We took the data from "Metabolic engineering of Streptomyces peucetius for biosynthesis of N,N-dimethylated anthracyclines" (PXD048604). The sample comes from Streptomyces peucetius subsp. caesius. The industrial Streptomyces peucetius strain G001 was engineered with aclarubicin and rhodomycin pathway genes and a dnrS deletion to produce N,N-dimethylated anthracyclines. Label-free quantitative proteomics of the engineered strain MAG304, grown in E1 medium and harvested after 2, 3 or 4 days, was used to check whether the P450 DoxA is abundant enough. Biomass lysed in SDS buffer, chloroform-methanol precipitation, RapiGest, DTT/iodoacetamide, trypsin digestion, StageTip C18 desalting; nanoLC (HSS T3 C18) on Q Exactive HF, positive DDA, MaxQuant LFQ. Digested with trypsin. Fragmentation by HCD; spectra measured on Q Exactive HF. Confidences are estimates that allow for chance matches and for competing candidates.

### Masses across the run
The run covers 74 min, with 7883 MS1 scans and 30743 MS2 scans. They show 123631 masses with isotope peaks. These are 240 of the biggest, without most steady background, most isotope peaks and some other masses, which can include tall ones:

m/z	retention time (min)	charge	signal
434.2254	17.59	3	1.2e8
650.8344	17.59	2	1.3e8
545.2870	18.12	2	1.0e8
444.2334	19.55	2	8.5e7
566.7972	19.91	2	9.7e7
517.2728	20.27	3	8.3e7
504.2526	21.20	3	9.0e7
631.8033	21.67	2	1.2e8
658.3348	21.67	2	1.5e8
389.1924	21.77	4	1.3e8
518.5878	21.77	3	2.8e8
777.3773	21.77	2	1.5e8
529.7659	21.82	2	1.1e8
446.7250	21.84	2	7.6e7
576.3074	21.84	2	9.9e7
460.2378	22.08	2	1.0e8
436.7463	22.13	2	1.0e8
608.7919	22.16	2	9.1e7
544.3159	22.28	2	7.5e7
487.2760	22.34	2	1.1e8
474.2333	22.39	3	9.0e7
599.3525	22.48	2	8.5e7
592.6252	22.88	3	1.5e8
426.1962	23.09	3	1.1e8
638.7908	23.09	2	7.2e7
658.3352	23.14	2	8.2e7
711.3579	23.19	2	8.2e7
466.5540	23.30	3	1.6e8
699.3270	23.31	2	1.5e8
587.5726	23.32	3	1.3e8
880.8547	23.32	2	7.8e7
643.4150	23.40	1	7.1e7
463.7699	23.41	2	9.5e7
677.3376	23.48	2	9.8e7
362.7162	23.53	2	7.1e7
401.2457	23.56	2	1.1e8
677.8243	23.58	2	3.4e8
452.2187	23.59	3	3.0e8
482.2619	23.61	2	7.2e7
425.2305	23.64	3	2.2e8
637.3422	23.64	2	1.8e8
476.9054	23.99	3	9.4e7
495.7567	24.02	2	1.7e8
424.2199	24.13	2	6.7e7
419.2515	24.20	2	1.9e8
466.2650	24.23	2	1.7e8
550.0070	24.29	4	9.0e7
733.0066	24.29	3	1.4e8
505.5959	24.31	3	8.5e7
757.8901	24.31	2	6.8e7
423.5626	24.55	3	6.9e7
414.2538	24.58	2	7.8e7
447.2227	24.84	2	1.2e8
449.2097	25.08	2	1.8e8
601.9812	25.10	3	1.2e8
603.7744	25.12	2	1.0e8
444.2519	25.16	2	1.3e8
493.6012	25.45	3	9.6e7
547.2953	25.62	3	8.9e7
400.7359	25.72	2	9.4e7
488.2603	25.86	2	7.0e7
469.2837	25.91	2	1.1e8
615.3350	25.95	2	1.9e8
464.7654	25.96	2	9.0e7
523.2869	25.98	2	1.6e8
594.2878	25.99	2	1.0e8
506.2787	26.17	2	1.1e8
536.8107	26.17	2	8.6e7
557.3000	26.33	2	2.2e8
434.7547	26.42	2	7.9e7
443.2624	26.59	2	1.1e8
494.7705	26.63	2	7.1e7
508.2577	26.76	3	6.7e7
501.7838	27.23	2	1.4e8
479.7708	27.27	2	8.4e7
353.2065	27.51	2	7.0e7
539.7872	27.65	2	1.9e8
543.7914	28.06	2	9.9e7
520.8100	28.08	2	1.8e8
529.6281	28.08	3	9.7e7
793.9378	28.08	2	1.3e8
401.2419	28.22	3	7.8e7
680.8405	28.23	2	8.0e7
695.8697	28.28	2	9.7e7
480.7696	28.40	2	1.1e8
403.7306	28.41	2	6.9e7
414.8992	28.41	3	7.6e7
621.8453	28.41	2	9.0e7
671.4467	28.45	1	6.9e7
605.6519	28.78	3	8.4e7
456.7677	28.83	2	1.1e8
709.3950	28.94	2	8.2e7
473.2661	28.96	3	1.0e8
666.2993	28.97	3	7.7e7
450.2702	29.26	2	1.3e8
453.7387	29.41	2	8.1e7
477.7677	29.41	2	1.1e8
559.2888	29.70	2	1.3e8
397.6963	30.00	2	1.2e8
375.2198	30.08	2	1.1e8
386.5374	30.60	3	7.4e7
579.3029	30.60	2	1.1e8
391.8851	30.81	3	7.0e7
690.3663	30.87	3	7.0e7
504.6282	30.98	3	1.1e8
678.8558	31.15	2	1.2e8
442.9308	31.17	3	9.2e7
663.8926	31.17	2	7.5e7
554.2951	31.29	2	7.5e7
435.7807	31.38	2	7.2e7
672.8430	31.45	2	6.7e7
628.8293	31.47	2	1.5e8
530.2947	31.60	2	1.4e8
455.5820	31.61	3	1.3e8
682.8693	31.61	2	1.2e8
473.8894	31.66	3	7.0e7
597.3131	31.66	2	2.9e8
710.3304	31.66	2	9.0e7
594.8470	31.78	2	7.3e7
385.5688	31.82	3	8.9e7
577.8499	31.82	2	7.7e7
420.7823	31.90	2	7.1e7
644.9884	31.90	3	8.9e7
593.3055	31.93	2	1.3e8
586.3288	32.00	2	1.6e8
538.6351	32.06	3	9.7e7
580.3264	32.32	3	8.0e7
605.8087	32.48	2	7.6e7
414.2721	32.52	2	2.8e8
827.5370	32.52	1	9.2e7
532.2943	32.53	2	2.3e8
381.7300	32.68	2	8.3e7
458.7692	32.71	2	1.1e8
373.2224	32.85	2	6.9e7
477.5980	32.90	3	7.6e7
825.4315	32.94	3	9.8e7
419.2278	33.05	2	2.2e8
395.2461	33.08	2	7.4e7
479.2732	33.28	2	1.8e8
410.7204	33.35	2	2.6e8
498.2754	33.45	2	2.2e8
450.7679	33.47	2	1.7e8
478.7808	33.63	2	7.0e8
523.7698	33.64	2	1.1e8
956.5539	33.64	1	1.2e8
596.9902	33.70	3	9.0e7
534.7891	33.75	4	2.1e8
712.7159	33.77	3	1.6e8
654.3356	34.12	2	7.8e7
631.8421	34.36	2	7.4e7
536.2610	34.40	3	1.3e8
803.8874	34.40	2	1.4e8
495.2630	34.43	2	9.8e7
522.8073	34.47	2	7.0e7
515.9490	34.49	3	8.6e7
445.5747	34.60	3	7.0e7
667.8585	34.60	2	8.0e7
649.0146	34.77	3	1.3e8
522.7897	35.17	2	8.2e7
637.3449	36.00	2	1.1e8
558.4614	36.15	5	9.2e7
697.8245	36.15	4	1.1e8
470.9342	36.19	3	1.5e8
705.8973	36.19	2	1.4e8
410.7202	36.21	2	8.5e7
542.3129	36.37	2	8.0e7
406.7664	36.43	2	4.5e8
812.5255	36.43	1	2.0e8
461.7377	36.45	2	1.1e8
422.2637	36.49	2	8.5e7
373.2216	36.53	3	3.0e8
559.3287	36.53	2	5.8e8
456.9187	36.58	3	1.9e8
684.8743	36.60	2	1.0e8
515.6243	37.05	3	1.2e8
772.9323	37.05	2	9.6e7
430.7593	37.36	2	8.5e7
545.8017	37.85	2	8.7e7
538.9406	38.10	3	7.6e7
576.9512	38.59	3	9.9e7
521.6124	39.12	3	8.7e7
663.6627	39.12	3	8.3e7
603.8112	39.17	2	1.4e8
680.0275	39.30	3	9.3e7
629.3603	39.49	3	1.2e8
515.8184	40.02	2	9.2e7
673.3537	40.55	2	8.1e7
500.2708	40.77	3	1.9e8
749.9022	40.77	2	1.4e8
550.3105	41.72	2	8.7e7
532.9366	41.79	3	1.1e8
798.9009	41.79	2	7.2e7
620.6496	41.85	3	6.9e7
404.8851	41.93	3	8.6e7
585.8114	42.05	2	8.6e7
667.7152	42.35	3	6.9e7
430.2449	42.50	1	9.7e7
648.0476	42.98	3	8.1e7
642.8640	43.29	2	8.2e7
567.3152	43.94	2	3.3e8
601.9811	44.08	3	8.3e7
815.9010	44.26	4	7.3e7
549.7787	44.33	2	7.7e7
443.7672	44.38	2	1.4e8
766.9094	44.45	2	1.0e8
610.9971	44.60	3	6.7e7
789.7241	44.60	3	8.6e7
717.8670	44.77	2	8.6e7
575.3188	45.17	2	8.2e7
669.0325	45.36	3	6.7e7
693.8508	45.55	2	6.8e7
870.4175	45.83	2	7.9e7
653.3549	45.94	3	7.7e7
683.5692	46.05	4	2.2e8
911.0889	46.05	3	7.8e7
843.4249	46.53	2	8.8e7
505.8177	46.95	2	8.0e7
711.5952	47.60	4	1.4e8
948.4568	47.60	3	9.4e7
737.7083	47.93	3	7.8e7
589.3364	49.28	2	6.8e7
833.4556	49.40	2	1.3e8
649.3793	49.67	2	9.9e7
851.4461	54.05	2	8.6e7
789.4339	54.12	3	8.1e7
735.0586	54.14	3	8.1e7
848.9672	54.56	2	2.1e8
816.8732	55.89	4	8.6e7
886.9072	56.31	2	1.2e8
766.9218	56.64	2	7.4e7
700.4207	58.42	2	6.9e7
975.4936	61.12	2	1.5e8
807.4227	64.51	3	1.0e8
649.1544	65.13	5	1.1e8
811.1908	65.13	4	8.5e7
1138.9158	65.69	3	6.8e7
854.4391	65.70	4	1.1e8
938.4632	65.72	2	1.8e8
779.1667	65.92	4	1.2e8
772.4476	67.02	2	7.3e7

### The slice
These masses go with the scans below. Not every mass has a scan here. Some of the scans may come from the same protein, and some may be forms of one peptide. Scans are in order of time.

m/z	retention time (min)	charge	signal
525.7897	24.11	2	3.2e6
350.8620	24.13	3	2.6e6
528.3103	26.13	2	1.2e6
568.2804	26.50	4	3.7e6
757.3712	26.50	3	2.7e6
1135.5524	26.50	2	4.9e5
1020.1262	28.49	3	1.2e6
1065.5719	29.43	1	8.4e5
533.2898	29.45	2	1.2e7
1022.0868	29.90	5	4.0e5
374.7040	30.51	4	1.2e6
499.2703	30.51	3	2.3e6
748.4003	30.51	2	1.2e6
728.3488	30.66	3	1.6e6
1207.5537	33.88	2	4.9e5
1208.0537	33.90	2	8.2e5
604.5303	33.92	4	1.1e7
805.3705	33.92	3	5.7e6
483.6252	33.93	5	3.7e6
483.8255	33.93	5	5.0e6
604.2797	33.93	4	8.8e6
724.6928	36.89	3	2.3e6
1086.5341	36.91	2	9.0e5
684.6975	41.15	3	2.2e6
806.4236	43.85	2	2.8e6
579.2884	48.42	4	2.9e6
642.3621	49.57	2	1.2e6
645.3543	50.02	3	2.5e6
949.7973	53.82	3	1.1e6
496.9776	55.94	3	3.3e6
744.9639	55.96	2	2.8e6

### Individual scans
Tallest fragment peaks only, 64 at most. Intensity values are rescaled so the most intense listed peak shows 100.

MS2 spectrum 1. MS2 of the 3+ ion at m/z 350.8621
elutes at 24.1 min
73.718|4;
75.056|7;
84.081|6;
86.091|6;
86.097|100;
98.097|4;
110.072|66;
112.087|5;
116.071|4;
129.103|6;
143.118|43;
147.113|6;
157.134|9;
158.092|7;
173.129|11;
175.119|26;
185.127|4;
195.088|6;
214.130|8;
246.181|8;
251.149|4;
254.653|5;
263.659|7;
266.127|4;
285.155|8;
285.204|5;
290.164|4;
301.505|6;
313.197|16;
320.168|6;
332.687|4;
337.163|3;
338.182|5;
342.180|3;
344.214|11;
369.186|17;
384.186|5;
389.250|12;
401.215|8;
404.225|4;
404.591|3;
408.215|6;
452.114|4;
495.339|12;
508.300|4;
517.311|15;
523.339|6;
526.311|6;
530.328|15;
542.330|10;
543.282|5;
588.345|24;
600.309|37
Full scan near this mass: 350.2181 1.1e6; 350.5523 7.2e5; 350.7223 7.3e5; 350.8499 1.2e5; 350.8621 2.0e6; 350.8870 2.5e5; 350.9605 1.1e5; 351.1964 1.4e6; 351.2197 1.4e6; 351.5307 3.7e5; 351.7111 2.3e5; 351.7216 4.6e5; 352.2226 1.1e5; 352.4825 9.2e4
Matches:
  LSLHGAAPER (0.99)
Explained peaks: 86.097 (immonium L/I); 110.072 (immonium H); 112.087 (immonium R-NH3); 158.092 (y1-NH3); 173.129 (a2); 175.119 (y1); 195.088 (internal HG); 251.149 (internal LH); 290.164 (b6²⁺); 320.168 (internal SLH-H2O); 337.163 (internal HGAA); 338.182 (internal SLH); 369.186 (y7²⁺); 384.186 (y3-NH3); 401.215 (y3); 543.282 (y5); 600.309 (y6)

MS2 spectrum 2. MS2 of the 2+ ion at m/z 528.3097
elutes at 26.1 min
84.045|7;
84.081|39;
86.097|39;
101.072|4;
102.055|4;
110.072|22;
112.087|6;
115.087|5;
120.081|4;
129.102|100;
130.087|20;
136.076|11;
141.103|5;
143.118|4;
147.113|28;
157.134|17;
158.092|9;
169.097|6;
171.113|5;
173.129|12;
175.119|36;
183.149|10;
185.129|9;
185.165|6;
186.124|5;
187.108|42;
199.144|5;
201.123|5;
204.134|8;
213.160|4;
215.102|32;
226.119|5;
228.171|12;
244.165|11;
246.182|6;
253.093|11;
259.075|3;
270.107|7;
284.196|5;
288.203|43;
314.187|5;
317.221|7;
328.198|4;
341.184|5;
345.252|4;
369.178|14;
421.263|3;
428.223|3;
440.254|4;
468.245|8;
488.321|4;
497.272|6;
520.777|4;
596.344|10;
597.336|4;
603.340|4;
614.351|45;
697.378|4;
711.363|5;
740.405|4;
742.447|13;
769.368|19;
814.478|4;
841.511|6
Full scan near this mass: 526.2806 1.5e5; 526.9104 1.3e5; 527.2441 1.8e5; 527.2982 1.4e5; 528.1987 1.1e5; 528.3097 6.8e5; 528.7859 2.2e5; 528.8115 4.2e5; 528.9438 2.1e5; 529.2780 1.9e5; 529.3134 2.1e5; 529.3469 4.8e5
Matches:
  DVVKPGDVVK (0.99)
From: RNA-binding transcriptional accessory protein (OGH68_32745, A0ABY6IJ72)
Explained peaks: 84.081 (immonium K-NH3); 129.102 (y1-H2O); 130.087 (y1-NH3); 147.113 (y1); 187.108 (a2); 215.102 (b2); 228.171 (y2-H2O); 246.182 (y2); 270.107 (internal PGD); 345.252 (y3); 369.178 (internal PGDV); 421.263 (y8²⁺); 468.245 (internal PGDVV); 596.344 (b6); 597.336 (y6-NH3); 614.351 (y6); 711.363 (b7); 742.447 (y7); 841.511 (y8)

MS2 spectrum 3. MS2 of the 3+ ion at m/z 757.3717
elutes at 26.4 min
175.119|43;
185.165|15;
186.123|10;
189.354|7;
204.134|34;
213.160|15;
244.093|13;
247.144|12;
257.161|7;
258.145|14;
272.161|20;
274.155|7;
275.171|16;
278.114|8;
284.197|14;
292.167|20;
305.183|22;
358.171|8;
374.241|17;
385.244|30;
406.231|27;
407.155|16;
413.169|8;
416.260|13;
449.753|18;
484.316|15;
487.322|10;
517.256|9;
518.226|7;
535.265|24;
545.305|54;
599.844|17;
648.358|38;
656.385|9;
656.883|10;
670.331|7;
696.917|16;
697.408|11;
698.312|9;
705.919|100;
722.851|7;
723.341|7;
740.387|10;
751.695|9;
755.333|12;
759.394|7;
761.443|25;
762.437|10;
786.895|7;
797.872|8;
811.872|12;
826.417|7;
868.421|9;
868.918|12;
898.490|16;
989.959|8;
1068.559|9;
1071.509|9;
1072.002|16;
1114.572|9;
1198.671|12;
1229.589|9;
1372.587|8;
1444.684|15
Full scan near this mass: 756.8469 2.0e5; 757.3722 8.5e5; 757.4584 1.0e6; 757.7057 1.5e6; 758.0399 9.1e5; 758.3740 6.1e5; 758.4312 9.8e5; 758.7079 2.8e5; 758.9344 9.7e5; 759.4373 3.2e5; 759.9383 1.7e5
Matches:
  KYNEYKSQDSEHLLETTGK (0.99)
Explained peaks: 186.123 (y2-H2O); 204.134 (y2); 274.155 (b2-H2O); 292.167 (b2); 305.183 (y3); 406.231 (y4); 407.155 (internal YNE); 449.753 (y8²⁺); 517.256 (y5-H2O); 518.226 (b4-NH3); 535.265 (y5); 648.358 (y6); 670.331 (y12-H2O²⁺); 698.312 (b5); 722.851 (y13²⁺); 751.695 (p-NH3³⁺); 755.333 (b12²⁺); 761.443 (y7); 786.895 (y14²⁺); 811.872 (b13²⁺); 826.417 (b6); 868.421 (b14²⁺); 868.918 (b14²⁺+i); 898.490 (y8); 989.959 (y17²⁺); 1071.509 (y18²⁺); 1072.002 (y18²⁺+i); 1114.572 (y10); 1229.589 (y11); 1372.587 (b11); 1444.684 (y13)

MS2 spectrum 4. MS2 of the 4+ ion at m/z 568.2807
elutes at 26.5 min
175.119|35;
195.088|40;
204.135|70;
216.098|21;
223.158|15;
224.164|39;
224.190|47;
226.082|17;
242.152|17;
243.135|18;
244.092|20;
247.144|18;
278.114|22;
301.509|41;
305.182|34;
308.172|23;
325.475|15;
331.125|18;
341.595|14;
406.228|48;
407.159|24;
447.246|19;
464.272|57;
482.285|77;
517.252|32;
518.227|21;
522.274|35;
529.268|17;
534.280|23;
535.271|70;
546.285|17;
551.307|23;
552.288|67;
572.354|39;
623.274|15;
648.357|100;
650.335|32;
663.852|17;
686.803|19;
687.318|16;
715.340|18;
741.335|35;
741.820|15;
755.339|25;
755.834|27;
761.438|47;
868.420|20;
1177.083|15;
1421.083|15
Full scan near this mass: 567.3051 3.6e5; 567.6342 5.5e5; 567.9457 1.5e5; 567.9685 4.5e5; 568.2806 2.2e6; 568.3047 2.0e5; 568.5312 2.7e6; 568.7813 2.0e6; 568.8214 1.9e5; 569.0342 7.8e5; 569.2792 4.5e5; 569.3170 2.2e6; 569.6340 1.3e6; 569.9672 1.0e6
Same neutral mass as scan 3, at another charge and at about the same time. The peaks in common include scan 3's b12²⁺, b14²⁺, y2, y3, y4, y5, y6 and y7.
Matches:
  KYNEYKSQDSEHLLETTGK (0.90)
Explained peaks: 204.135 (y2); 305.182 (y3); 331.125 (internal SQD); 406.228 (y4); 518.227 (b4-NH3); 535.271 (y5); 648.357 (y6); 686.803 (b11²⁺); 755.339 (b12²⁺); 755.834 (b12²⁺+i); 761.438 (y7); 868.420 (b14²⁺)

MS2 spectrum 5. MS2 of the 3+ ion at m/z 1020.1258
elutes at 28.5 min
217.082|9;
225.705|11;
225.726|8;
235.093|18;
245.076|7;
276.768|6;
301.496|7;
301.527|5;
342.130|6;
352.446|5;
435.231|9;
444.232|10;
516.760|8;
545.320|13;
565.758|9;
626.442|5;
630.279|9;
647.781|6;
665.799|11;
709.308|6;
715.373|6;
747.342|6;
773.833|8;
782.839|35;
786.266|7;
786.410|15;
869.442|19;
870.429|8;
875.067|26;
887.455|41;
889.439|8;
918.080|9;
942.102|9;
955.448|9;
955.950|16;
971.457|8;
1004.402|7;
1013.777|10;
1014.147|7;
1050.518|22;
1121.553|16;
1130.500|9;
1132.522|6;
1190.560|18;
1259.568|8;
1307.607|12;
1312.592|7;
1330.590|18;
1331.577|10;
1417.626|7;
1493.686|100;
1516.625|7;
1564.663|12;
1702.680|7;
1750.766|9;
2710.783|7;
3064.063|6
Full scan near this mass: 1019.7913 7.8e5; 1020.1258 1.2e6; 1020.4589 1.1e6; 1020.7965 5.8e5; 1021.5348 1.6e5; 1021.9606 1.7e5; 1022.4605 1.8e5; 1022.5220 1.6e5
Matches:
  VREVSSGATYAGEADPYRKPEDEDEASE via the M+1 peak (0.90)
Explained peaks: 217.082 (y2-H2O); 235.093 (y2); 245.076 (internal ED); 342.130 (internal PED); 435.231 (b9-H2O²⁺); 444.232 (b9²⁺); 516.760 (b10-H2O²⁺); 545.320 (internal PYRK); 715.373 (b7); 747.342 (b15²⁺); 773.833 (y13-H2O²⁺); 782.839 (y13²⁺); 786.410 (b8); 869.442 (b9-H2O); 870.429 (b9-NH3); 887.455 (b9); 955.448 (b18²⁺); 955.950 (b18²⁺+i); 1013.777 (p-H2O³⁺); 1050.518 (b10); 1121.553 (b11); 1307.607 (b13); 1493.686 (b15); 1564.663 (y13); 1750.766 (y15)

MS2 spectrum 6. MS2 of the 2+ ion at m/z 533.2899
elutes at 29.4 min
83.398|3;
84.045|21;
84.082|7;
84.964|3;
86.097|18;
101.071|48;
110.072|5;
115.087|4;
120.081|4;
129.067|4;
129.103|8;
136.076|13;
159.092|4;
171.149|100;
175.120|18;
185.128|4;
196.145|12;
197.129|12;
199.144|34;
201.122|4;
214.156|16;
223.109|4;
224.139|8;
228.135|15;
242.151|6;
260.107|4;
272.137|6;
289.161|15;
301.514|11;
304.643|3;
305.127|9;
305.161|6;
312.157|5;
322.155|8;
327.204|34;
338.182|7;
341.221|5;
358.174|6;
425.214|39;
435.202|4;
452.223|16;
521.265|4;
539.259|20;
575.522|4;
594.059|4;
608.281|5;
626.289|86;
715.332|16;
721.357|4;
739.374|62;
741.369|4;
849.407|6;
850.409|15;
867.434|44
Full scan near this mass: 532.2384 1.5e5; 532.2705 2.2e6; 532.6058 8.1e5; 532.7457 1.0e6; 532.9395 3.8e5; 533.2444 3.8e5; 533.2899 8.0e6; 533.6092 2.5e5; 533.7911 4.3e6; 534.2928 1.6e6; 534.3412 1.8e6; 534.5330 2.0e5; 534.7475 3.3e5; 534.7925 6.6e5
Matches:
  VVQLSSYGGR (0.99)
Explained peaks: 84.045 (immonium Q-NH3); 86.097 (immonium L/I); 101.071 (immonium Q); 136.076 (immonium Y); 171.149 (a2); 175.120 (y1); 199.144 (b2); 201.122 (internal LS); 214.156 (internal QL-CO); 228.135 (internal VQ); 242.151 (internal QL); 272.137 (y3-NH3); 289.161 (y3); 304.643 (y6-H2O²⁺); 327.204 (b3); 341.221 (internal VQL); 425.214 (y8-H2O²⁺); 435.202 (y4-NH3); 452.223 (y4); 539.259 (y5); 608.281 (y6-H2O); 626.289 (y6); 721.357 (y7-H2O); 739.374 (y7); 850.409 (y8-NH3); 867.434 (y8)

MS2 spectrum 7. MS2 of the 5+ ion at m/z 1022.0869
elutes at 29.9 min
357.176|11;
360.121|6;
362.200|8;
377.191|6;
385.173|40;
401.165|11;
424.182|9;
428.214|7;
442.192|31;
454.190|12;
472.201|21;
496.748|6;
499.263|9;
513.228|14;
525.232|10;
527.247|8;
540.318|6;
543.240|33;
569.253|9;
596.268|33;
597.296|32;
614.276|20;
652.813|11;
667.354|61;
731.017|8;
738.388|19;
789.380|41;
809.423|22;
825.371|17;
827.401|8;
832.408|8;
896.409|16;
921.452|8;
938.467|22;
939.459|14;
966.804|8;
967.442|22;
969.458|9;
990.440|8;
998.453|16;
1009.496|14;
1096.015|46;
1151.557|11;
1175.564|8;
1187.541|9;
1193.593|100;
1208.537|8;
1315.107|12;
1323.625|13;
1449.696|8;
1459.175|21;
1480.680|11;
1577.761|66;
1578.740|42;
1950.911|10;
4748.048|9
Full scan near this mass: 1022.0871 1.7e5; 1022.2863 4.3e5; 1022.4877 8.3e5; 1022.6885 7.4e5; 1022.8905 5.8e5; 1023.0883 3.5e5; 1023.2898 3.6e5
Matches: no confident match

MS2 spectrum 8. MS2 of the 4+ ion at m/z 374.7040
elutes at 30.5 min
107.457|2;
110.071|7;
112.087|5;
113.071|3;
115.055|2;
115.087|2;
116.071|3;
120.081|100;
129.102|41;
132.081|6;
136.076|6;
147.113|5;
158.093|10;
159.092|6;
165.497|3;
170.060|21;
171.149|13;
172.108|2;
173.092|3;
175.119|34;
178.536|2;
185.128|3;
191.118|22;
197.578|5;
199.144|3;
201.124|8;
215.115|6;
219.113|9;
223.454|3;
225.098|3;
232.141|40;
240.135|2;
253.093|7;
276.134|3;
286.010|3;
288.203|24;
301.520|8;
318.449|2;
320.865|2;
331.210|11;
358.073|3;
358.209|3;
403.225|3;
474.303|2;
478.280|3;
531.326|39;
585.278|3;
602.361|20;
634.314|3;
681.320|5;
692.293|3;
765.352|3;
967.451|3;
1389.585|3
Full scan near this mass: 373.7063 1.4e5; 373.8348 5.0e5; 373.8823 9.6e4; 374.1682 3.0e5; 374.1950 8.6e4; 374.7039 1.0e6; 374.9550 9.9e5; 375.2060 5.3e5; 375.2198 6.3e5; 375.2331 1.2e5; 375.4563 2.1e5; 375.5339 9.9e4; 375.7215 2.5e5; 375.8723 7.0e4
Matches:
  VVKFEKDGDFVGR (0.99)
Explained peaks: 112.087 (immonium R-NH3); 120.081 (immonium F); 158.093 (y1-NH3); 171.149 (a2); 175.119 (y1); 199.144 (b2); 215.115 (y2-NH3); 232.141 (y2); 331.210 (y3); 474.303 (b4); 478.280 (y4); 585.278 (y10²⁺); 765.352 (y7)

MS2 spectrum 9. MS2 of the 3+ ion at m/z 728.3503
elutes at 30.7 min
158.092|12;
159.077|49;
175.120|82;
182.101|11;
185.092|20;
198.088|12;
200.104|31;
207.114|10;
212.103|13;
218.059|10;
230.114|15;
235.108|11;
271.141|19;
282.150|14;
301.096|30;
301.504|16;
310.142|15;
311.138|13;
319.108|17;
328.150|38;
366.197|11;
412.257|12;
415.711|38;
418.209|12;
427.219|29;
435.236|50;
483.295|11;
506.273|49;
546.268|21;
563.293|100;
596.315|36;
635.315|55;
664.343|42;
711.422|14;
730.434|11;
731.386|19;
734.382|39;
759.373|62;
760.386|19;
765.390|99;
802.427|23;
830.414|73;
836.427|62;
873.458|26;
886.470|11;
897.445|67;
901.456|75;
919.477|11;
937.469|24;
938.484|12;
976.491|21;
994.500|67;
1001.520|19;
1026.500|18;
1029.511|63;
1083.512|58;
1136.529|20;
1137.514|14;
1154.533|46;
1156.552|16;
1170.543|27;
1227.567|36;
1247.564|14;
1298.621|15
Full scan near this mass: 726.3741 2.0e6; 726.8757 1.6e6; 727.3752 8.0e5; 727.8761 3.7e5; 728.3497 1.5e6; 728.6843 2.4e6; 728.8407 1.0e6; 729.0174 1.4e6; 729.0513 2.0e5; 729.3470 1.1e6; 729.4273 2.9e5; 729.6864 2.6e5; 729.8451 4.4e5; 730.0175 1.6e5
Matches:
  DGRPVAYAAQC(cam)GTATTPAGYR (0.99)
Explained peaks: 158.092 (y1-NH3); 159.077 (internal GT); 175.120 (y1); 200.104 (internal AQ); 207.114 (internal AY-CO); 212.103 (internal GTA-H2O); 218.059 (internal C(cam)G); 230.114 (internal GTA); 235.108 (internal AY); 271.141 (internal AAQ); 282.150 (y5²⁺); 301.096 (internal C(cam)GT-H2O); 319.108 (internal C(cam)GT); 415.711 (b8²⁺); 546.268 (y5-NH3); 563.293 (y5); 596.315 (b6); 664.343 (y6); 731.386 (a7); 759.373 (b7); 765.390 (y7); 830.414 (b8); 836.427 (y8); 873.458 (a9); 901.456 (b9); 937.469 (y9); 976.491 (y10-H2O); 994.500 (y10); 1001.520 (a10); 1029.511 (b10); 1136.529 (y11-H2O); 1154.533 (y11)

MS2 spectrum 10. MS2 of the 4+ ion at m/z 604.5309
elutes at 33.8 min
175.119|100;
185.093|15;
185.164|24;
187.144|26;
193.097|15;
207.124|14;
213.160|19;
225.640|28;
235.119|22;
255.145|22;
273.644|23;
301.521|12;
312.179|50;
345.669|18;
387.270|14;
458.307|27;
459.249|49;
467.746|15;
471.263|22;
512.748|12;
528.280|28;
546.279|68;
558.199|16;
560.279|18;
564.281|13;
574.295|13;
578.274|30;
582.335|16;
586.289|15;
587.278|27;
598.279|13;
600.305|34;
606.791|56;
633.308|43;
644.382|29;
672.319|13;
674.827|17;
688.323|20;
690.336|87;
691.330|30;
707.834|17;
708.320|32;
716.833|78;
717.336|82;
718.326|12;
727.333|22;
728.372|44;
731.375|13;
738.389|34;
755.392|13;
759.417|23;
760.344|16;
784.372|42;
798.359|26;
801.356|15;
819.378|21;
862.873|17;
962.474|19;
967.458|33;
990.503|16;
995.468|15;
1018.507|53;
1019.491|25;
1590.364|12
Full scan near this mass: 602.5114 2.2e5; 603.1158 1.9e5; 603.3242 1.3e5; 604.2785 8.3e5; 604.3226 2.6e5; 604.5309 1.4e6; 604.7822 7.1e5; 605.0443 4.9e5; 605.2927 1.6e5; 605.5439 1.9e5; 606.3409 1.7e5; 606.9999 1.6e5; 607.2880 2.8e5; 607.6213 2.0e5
Matches:
  NFRELATGEHGYGYEGSSFHR via the M+1 peak (0.99)
Explained peaks: 175.119 (y1); 273.644 (y4²⁺); 312.179 (y2); 345.669 (y6²⁺); 459.249 (y3); 546.279 (y4); 578.274 (b10²⁺); 598.279 (b11-NH3²⁺); 606.791 (b11²⁺); 633.308 (y5); 672.319 (y6-H2O); 688.323 (b12²⁺); 690.336 (y6); 707.834 (b13-H2O²⁺); 708.320 (b13-NH3²⁺); 716.833 (b13²⁺); 717.336 (b13²⁺+i); 718.326 (y19³⁺); 731.375 (b6); 798.359 (b14²⁺); 801.356 (y7-H2O); 819.378 (y7); 862.873 (b15²⁺); 990.503 (a9); 1018.507 (b9)

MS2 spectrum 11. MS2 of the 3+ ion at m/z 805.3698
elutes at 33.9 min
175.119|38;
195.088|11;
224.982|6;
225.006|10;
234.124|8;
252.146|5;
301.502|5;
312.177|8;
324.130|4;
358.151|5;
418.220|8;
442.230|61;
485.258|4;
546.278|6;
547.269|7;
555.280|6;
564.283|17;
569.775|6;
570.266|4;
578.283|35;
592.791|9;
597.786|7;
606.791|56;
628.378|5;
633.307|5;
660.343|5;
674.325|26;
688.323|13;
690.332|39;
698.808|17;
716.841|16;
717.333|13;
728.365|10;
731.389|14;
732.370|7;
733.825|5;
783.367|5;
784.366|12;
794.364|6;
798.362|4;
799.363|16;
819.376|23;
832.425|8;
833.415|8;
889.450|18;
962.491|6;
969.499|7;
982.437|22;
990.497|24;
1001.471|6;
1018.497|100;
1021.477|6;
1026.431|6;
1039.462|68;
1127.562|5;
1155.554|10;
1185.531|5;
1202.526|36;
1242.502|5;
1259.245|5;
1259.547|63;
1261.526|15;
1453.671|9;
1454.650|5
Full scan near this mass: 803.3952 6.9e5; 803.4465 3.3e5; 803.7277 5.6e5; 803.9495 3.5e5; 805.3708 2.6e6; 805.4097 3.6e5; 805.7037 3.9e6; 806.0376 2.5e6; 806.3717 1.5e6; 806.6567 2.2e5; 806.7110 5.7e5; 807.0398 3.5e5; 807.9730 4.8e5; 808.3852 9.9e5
Matches:
  NFRELATGEHGYGYEGSSFHR (0.99)
Explained peaks: 175.119 (y1); 195.088 (internal HG); 234.124 (a2); 312.177 (y2); 324.130 (internal GEH); 358.151 (internal HGY); 418.220 (b3); 546.278 (y4); 547.269 (b4); 569.775 (b10-NH3²⁺); 578.283 (b10²⁺); 597.786 (b11-H2O²⁺); 606.791 (b11²⁺); 633.307 (y5); 660.343 (b5); 688.323 (b12²⁺); 690.332 (y6); 698.808 (y12²⁺); 716.841 (b13²⁺); 731.389 (b6); 798.362 (b14²⁺); 799.363 (p-H2O³⁺); 819.376 (y7); 832.425 (b7); 889.450 (b8); 982.437 (y8); 990.497 (a9); 1001.471 (b9-NH3); 1018.497 (b9); 1039.462 (y9); 1127.562 (a10); 1155.554 (b10); 1202.526 (y10); 1242.502 (y11-NH3); 1259.547 (y11)

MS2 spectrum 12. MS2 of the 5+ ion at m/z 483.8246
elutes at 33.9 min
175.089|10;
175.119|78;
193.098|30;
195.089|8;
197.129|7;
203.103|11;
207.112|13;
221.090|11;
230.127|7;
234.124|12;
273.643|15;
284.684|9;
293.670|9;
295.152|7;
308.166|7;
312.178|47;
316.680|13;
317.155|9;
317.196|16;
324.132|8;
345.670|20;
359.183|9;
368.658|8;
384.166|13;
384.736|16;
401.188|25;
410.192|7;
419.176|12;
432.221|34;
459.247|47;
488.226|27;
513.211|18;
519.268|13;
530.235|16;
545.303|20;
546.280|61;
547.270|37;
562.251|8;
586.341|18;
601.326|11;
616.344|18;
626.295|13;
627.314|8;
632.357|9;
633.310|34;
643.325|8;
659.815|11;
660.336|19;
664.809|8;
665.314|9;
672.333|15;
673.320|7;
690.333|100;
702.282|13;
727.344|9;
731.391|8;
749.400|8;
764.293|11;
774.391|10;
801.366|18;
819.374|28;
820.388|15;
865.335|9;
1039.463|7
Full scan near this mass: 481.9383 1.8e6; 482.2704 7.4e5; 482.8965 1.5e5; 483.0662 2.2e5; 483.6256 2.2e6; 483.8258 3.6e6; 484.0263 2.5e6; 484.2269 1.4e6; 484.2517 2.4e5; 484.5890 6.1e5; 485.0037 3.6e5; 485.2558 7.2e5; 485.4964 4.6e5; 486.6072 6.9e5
Matches:
  NFRELATGEHGYGYEGSSFHR via the M+1 peak (0.99)
Explained peaks: 175.119 (y1); 193.098 (internal GY-CO); 195.089 (internal HG); 221.090 (internal GY); 230.127 (y3²⁺); 234.124 (a2); 273.643 (y4²⁺); 295.152 (y2-NH3); 312.178 (y2); 324.132 (internal GEH); 345.670 (y6²⁺); 410.192 (y7²⁺); 459.247 (y3); 530.235 (b4-NH3); 546.280 (y4); 633.310 (y5); 643.325 (b5-NH3); 690.333 (y6); 731.391 (b6); 801.366 (y7-H2O); 819.374 (y7); 1039.463 (y9)

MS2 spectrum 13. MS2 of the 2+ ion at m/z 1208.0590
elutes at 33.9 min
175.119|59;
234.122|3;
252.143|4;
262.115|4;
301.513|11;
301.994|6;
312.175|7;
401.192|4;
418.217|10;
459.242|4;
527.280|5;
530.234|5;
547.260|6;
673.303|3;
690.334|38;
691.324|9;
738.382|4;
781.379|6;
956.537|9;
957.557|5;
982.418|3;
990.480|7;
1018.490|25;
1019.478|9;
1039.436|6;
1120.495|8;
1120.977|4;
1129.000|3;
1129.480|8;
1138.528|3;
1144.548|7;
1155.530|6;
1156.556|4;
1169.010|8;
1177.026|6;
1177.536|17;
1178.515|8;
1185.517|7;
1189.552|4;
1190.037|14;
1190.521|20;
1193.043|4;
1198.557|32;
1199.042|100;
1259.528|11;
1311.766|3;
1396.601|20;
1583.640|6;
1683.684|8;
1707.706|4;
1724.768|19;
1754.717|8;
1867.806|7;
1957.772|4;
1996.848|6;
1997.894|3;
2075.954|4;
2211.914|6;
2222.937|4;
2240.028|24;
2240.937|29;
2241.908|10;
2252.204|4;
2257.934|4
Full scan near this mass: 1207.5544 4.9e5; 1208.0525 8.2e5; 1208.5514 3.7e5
Matches:
  NFRELATGEHGYGYEGSSFHR via the M+1 peak (0.99)
Explained peaks: 175.119 (y1); 234.122 (a2); 262.115 (b2); 312.175 (y2); 401.192 (b3-NH3); 418.217 (b3); 459.242 (y3); 530.234 (b4-NH3); 547.260 (b4); 673.303 (y6-NH3); 690.334 (y6); 982.418 (y8); 1018.490 (b9); 1039.436 (y9); 1120.495 (b20²⁺); 1138.528 (b10-NH3); 1155.530 (b10); 1185.517 (y10-NH3); 1198.557 (p-H2O²⁺); 1199.042 (p-NH3²⁺); 1259.528 (y11); 1396.601 (y12); 1683.684 (y15); 1707.706 (b15-NH3); 1724.768 (b15); 1754.717 (y16); 1867.806 (y17); 1996.848 (y18); 2222.937 (b20-NH3)

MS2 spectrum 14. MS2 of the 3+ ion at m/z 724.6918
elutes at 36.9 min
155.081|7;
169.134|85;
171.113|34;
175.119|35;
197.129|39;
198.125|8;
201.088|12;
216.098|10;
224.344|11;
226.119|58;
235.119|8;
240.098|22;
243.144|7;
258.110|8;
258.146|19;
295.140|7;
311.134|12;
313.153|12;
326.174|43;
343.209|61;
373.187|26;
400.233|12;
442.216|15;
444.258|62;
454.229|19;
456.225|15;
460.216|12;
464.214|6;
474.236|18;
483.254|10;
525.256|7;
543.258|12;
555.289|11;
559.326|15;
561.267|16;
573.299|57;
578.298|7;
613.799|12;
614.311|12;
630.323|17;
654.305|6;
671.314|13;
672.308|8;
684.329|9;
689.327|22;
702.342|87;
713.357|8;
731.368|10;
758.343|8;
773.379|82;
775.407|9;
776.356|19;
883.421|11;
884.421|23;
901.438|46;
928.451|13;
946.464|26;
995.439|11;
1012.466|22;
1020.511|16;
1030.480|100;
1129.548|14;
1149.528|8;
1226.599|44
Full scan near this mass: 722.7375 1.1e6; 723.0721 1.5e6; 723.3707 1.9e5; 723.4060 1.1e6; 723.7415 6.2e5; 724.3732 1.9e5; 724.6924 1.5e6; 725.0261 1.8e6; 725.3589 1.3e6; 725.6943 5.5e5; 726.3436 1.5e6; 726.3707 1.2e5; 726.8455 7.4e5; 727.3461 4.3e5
Matches:
  AVSPQFTSQPVEQAEETPAR (0.99)
Explained peaks: 169.134 (internal PV-CO); 171.113 (b2); 175.119 (y1); 197.129 (internal PV); 198.125 (internal PQ-CO); 201.088 (internal AE); 216.098 (internal SQ); 226.119 (internal PQ); 240.098 (internal EQ-H2O); 258.110 (internal EQ); 258.146 (b3); 295.140 (internal SPQ-H2O); 313.153 (internal SPQ); 343.209 (y3); 373.187 (internal PQF); 442.216 (y8-H2O²⁺); 444.258 (y4); 454.229 (internal QPVE); 460.216 (internal SPQF); 464.214 (internal QFTS); 474.236 (internal PQFT); 483.254 (b5); 555.289 (y5-H2O); 561.267 (internal PQFTS); 573.299 (y5); 613.799 (y11²⁺); 630.323 (b6); 654.305 (internal PVEQAE); 684.329 (y6-H2O); 689.327 (internal PQFTSQ); 702.342 (y6); 713.357 (b7-H2O); 731.368 (b7); 773.379 (y7); 883.421 (y8-H2O); 901.438 (y8); 928.451 (b9-H2O); 946.464 (b9); 1012.466 (y9-H2O); 1030.480 (y9); 1129.548 (y10); 1226.599 (y11)

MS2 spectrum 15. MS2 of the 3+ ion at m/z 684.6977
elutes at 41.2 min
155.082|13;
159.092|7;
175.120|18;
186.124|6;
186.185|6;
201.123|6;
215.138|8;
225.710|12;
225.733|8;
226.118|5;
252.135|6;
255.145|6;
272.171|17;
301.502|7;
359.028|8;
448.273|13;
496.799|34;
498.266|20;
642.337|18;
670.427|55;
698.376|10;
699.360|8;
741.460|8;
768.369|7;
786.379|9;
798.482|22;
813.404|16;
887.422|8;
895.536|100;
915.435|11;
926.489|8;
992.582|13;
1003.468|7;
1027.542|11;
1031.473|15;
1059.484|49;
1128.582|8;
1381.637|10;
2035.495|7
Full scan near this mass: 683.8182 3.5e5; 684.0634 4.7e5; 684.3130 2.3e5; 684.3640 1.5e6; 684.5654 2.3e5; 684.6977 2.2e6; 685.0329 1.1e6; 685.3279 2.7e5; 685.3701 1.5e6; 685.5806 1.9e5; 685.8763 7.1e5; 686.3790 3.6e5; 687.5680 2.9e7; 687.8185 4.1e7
Matches: none found

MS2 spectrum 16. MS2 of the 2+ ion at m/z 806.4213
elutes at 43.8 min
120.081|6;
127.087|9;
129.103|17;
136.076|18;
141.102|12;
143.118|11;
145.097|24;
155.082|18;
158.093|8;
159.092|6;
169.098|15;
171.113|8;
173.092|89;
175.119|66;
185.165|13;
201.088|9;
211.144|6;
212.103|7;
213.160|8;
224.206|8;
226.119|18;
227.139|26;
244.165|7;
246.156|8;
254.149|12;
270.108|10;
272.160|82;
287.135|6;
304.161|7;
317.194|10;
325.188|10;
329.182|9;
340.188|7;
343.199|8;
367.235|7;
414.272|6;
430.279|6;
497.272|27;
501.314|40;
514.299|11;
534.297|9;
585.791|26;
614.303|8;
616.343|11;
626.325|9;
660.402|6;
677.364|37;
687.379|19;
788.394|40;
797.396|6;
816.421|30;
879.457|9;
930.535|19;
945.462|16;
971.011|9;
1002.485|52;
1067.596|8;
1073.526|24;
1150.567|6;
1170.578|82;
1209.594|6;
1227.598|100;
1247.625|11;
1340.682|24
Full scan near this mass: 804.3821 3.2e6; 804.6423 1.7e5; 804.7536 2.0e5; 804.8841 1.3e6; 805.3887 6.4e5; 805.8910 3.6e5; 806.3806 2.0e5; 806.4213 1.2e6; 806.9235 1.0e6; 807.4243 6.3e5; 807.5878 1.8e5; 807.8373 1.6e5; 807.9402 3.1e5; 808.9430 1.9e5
Matches:
  TAVLGPAGEEADALAAR (0.99)
Explained peaks: 141.102 (internal PA-CO); 143.118 (internal AV-CO); 145.097 (a2); 155.082 (b2-H2O); 158.093 (y1-NH3); 169.098 (internal PA); 171.113 (internal AV); 173.092 (b2); 175.119 (y1); 185.165 (internal VL-CO); 201.088 (internal EA); 213.160 (internal VL); 226.119 (internal GPA); 244.165 (a3); 246.156 (y2); 254.149 (b3-H2O); 272.160 (b3); 317.194 (y3); 367.235 (b4-H2O); 430.279 (y4); 501.314 (y5); 585.791 (y12²⁺); 614.303 (y13²⁺); 616.343 (y6); 687.379 (y7); 816.421 (y8); 945.462 (y9); 1002.485 (y10); 1073.526 (y11); 1170.578 (y12); 1209.594 (y13-H2O); 1227.598 (y13); 1340.682 (y14)

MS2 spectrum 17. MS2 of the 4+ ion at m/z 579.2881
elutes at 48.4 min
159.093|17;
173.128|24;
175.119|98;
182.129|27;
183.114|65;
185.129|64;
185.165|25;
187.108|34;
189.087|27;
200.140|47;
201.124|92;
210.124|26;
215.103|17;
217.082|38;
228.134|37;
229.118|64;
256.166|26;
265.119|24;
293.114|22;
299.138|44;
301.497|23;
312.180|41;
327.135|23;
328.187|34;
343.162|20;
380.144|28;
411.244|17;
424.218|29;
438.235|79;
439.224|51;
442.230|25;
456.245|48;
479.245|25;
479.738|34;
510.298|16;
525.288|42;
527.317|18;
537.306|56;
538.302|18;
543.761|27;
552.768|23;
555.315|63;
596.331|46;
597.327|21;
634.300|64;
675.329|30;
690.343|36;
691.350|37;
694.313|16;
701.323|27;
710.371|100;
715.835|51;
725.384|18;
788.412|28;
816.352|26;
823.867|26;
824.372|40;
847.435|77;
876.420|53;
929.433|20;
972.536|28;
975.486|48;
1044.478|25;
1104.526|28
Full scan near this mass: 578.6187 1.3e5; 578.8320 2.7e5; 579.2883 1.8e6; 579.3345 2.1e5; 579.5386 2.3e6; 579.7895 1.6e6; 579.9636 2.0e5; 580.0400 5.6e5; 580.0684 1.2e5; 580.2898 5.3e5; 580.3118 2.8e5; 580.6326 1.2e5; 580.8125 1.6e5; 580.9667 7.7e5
Matches:
  QVIDVLSEYYEQHNANVHR (0.99)
Explained peaks: 173.128 (internal LS-CO); 175.119 (y1); 183.114 (internal LS-H2O); 187.108 (internal DV-CO); 189.087 (internal SE-CO); 200.140 (a2); 201.124 (internal LS); 210.124 (b2-H2O); 215.103 (internal DV); 217.082 (internal SE); 228.134 (b2); 229.118 (internal ID); 265.119 (internal EY-CO); 293.114 (internal EY); 299.138 (internal YY-CO); 312.180 (y2); 327.135 (internal YY); 328.187 (internal VID); 380.144 (internal SEY); 411.244 (y3); 424.218 (y7²⁺); 438.235 (b4-H2O); 439.224 (b4-NH3); 456.245 (b4); 479.738 (y8-NH3²⁺); 525.288 (y4); 527.317 (a5); 537.306 (b5-H2O); 543.761 (y9-H2O²⁺); 552.768 (y9²⁺); 555.315 (b5); 596.331 (y5); 634.300 (y10²⁺); 710.371 (y6); 715.835 (y11²⁺); 823.867 (y13²⁺); 824.372 (y13²⁺+i); 847.435 (y7); 975.486 (y8); 1104.526 (y9)

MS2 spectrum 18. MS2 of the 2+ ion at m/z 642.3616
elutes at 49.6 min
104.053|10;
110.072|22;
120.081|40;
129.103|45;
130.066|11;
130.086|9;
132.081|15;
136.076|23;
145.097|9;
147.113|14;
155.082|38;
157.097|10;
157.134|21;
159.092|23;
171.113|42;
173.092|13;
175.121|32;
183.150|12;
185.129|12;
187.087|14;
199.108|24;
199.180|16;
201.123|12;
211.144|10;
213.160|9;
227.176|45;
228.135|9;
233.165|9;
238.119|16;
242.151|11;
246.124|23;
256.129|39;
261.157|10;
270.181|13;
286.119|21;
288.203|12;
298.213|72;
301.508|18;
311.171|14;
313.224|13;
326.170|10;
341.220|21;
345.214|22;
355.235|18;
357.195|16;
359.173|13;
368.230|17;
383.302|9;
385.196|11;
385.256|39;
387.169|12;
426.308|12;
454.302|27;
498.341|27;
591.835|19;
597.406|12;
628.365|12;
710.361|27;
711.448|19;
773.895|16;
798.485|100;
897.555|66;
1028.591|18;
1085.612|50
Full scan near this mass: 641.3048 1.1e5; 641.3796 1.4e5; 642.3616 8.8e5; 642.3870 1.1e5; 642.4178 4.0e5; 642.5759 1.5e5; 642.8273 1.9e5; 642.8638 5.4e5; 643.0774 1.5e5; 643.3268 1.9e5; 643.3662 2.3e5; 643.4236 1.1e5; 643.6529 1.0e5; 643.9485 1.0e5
Matches:
  TPGMVSNVLPLR (0.99)
Explained peaks: 104.053 (immonium M); 155.082 (internal PG); 171.113 (a2); 175.121 (y1); 183.150 (internal LP-CO); 199.108 (b2); 211.144 (internal LP); 213.160 (internal VL); 228.135 (a3); 238.119 (b3-H2O); 256.129 (b3); 288.203 (y2); 359.173 (a4); 368.230 (y3-NH3); 385.256 (y3); 387.169 (b4); 498.341 (y4); 591.835 (y11²⁺); 597.406 (y5); 711.448 (y6); 798.485 (y7); 897.555 (y8); 1028.591 (y9); 1085.612 (y10)

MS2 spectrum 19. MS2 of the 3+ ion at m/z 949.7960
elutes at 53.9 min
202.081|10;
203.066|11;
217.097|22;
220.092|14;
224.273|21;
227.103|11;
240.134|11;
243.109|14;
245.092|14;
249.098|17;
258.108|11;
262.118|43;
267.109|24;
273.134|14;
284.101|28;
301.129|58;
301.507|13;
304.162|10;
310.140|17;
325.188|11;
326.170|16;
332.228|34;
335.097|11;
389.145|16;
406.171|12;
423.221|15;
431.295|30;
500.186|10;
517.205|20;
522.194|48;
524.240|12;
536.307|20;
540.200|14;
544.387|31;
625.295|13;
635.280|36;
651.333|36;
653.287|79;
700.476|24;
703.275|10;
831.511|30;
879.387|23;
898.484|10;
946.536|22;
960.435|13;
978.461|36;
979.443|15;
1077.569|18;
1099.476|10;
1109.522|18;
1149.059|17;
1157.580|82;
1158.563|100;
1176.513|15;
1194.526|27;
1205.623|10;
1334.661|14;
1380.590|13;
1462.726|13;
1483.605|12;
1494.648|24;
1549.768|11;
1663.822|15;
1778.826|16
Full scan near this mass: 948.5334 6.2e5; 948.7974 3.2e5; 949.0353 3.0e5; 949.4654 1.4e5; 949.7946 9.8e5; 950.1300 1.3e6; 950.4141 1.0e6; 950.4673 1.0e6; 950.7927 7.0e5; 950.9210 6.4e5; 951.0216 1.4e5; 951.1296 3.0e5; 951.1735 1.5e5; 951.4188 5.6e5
Matches:
  FNQGSPPDLIDNSGAEQMDMGVLVGKK (0.99)
Explained peaks: 245.092 (b2-NH3); 258.108 (internal GAE); 262.118 (b2); 310.140 (internal PPD); 326.170 (internal PDL); 332.228 (y3); 389.145 (internal EQM); 423.221 (internal PPDL); 431.295 (y4); 517.205 (b5-NH3); 536.307 (internal PPDLI); 544.387 (y5); 651.333 (internal PPDLID); 700.476 (y7); 831.511 (y8); 946.536 (y9); 1077.569 (y10); 1149.059 (y22-NH3²⁺); 1157.580 (y22²⁺); 1205.623 (y11); 1334.661 (y12); 1462.726 (y14); 1549.768 (y15); 1663.822 (y16); 1778.826 (y17)

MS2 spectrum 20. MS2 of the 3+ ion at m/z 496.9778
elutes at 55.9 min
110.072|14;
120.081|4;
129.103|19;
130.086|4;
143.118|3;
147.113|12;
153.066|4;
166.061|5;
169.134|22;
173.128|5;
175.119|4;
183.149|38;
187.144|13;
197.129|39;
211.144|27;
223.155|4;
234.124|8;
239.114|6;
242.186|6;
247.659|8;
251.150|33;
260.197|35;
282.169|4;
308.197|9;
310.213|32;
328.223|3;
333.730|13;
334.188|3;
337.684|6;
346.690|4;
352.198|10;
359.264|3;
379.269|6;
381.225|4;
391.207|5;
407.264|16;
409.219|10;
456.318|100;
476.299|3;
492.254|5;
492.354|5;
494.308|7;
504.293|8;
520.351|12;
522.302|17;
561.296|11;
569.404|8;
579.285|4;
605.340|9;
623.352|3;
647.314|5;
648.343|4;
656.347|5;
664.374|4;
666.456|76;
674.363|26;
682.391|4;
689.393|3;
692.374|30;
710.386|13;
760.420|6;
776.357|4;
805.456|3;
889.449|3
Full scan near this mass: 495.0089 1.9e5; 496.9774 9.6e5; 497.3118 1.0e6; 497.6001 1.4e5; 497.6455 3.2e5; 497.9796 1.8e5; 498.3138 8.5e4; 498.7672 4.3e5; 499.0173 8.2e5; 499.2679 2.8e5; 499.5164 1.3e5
Matches:
  LHTGITSIPLPVLK (0.99)
Explained peaks: 110.072 (immonium H); 129.103 (y1-H2O); 130.086 (y1-NH3); 147.113 (y1); 169.134 (internal PV-CO); 183.149 (internal IP-CO); 197.129 (internal PV); 211.144 (internal IP); 223.155 (a2); 239.114 (internal HT); 242.186 (y2-H2O); 251.150 (b2); 260.197 (y2); 308.197 (internal PLP); 310.213 (internal LPV); 333.730 (y6²⁺); 334.188 (b3-H2O); 346.690 (b7-H2O²⁺); 352.198 (b3); 359.264 (y3); 381.225 (a4); 391.207 (b4-H2O); 407.264 (internal PLPV); 409.219 (b4); 456.318 (y4); 494.308 (a5); 504.293 (b5-H2O); 520.351 (internal PLPVL); 522.302 (b5); 569.404 (y5); 605.340 (b6-H2O); 623.352 (b6); 666.456 (y6); 682.391 (a7); 692.374 (b7-H2O); 710.386 (b7); 805.456 (b8-H2O)

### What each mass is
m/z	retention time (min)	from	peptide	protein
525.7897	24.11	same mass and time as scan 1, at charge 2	LSLHGAAPER	-
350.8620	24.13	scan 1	LSLHGAAPER	-
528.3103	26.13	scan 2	DVVKPGDVVK	RNA-binding transcriptional accessory protein (A0ABY6IJ72)
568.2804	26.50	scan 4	KYNEYKSQDSEHLLETTGK	-
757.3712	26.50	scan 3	KYNEYKSQDSEHLLETTGK	-
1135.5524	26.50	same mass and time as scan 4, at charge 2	KYNEYKSQDSEHLLETTGK	-
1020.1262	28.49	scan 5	VREVSSGATYAGEADPYRKPEDEDEASE via the M+1 peak	-
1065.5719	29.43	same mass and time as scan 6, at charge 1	VVQLSSYGGR	-
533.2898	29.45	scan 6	VVQLSSYGGR	-
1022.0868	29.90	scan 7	not assigned	-
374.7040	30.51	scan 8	VVKFEKDGDFVGR	-
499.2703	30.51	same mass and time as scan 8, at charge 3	VVKFEKDGDFVGR	-
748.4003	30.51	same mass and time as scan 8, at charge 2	VVKFEKDGDFVGR	-
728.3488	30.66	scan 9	DGRPVAYAAQC(cam)GTATTPAGYR	-
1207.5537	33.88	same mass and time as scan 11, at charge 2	NFRELATGEHGYGYEGSSFHR	-
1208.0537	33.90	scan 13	NFRELATGEHGYGYEGSSFHR via the M+1 peak	-
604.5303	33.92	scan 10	NFRELATGEHGYGYEGSSFHR via the M+1 peak	-
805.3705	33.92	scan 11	NFRELATGEHGYGYEGSSFHR	-
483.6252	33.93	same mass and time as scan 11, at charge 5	NFRELATGEHGYGYEGSSFHR	-
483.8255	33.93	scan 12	NFRELATGEHGYGYEGSSFHR via the M+1 peak	-
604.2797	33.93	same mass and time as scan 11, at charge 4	NFRELATGEHGYGYEGSSFHR	-
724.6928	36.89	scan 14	AVSPQFTSQPVEQAEETPAR	-
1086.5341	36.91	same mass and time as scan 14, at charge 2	AVSPQFTSQPVEQAEETPAR	-
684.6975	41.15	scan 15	not assigned	-
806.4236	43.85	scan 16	TAVLGPAGEEADALAAR	-
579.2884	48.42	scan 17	QVIDVLSEYYEQHNANVHR	-
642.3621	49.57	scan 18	TPGMVSNVLPLR	-
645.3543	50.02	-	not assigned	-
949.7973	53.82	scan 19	FNQGSPPDLIDNSGAEQMDMGVLVGKK	-
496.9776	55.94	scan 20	LHTGITSIPLPVLK	-
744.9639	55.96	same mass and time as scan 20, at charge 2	LHTGITSIPLPVLK	-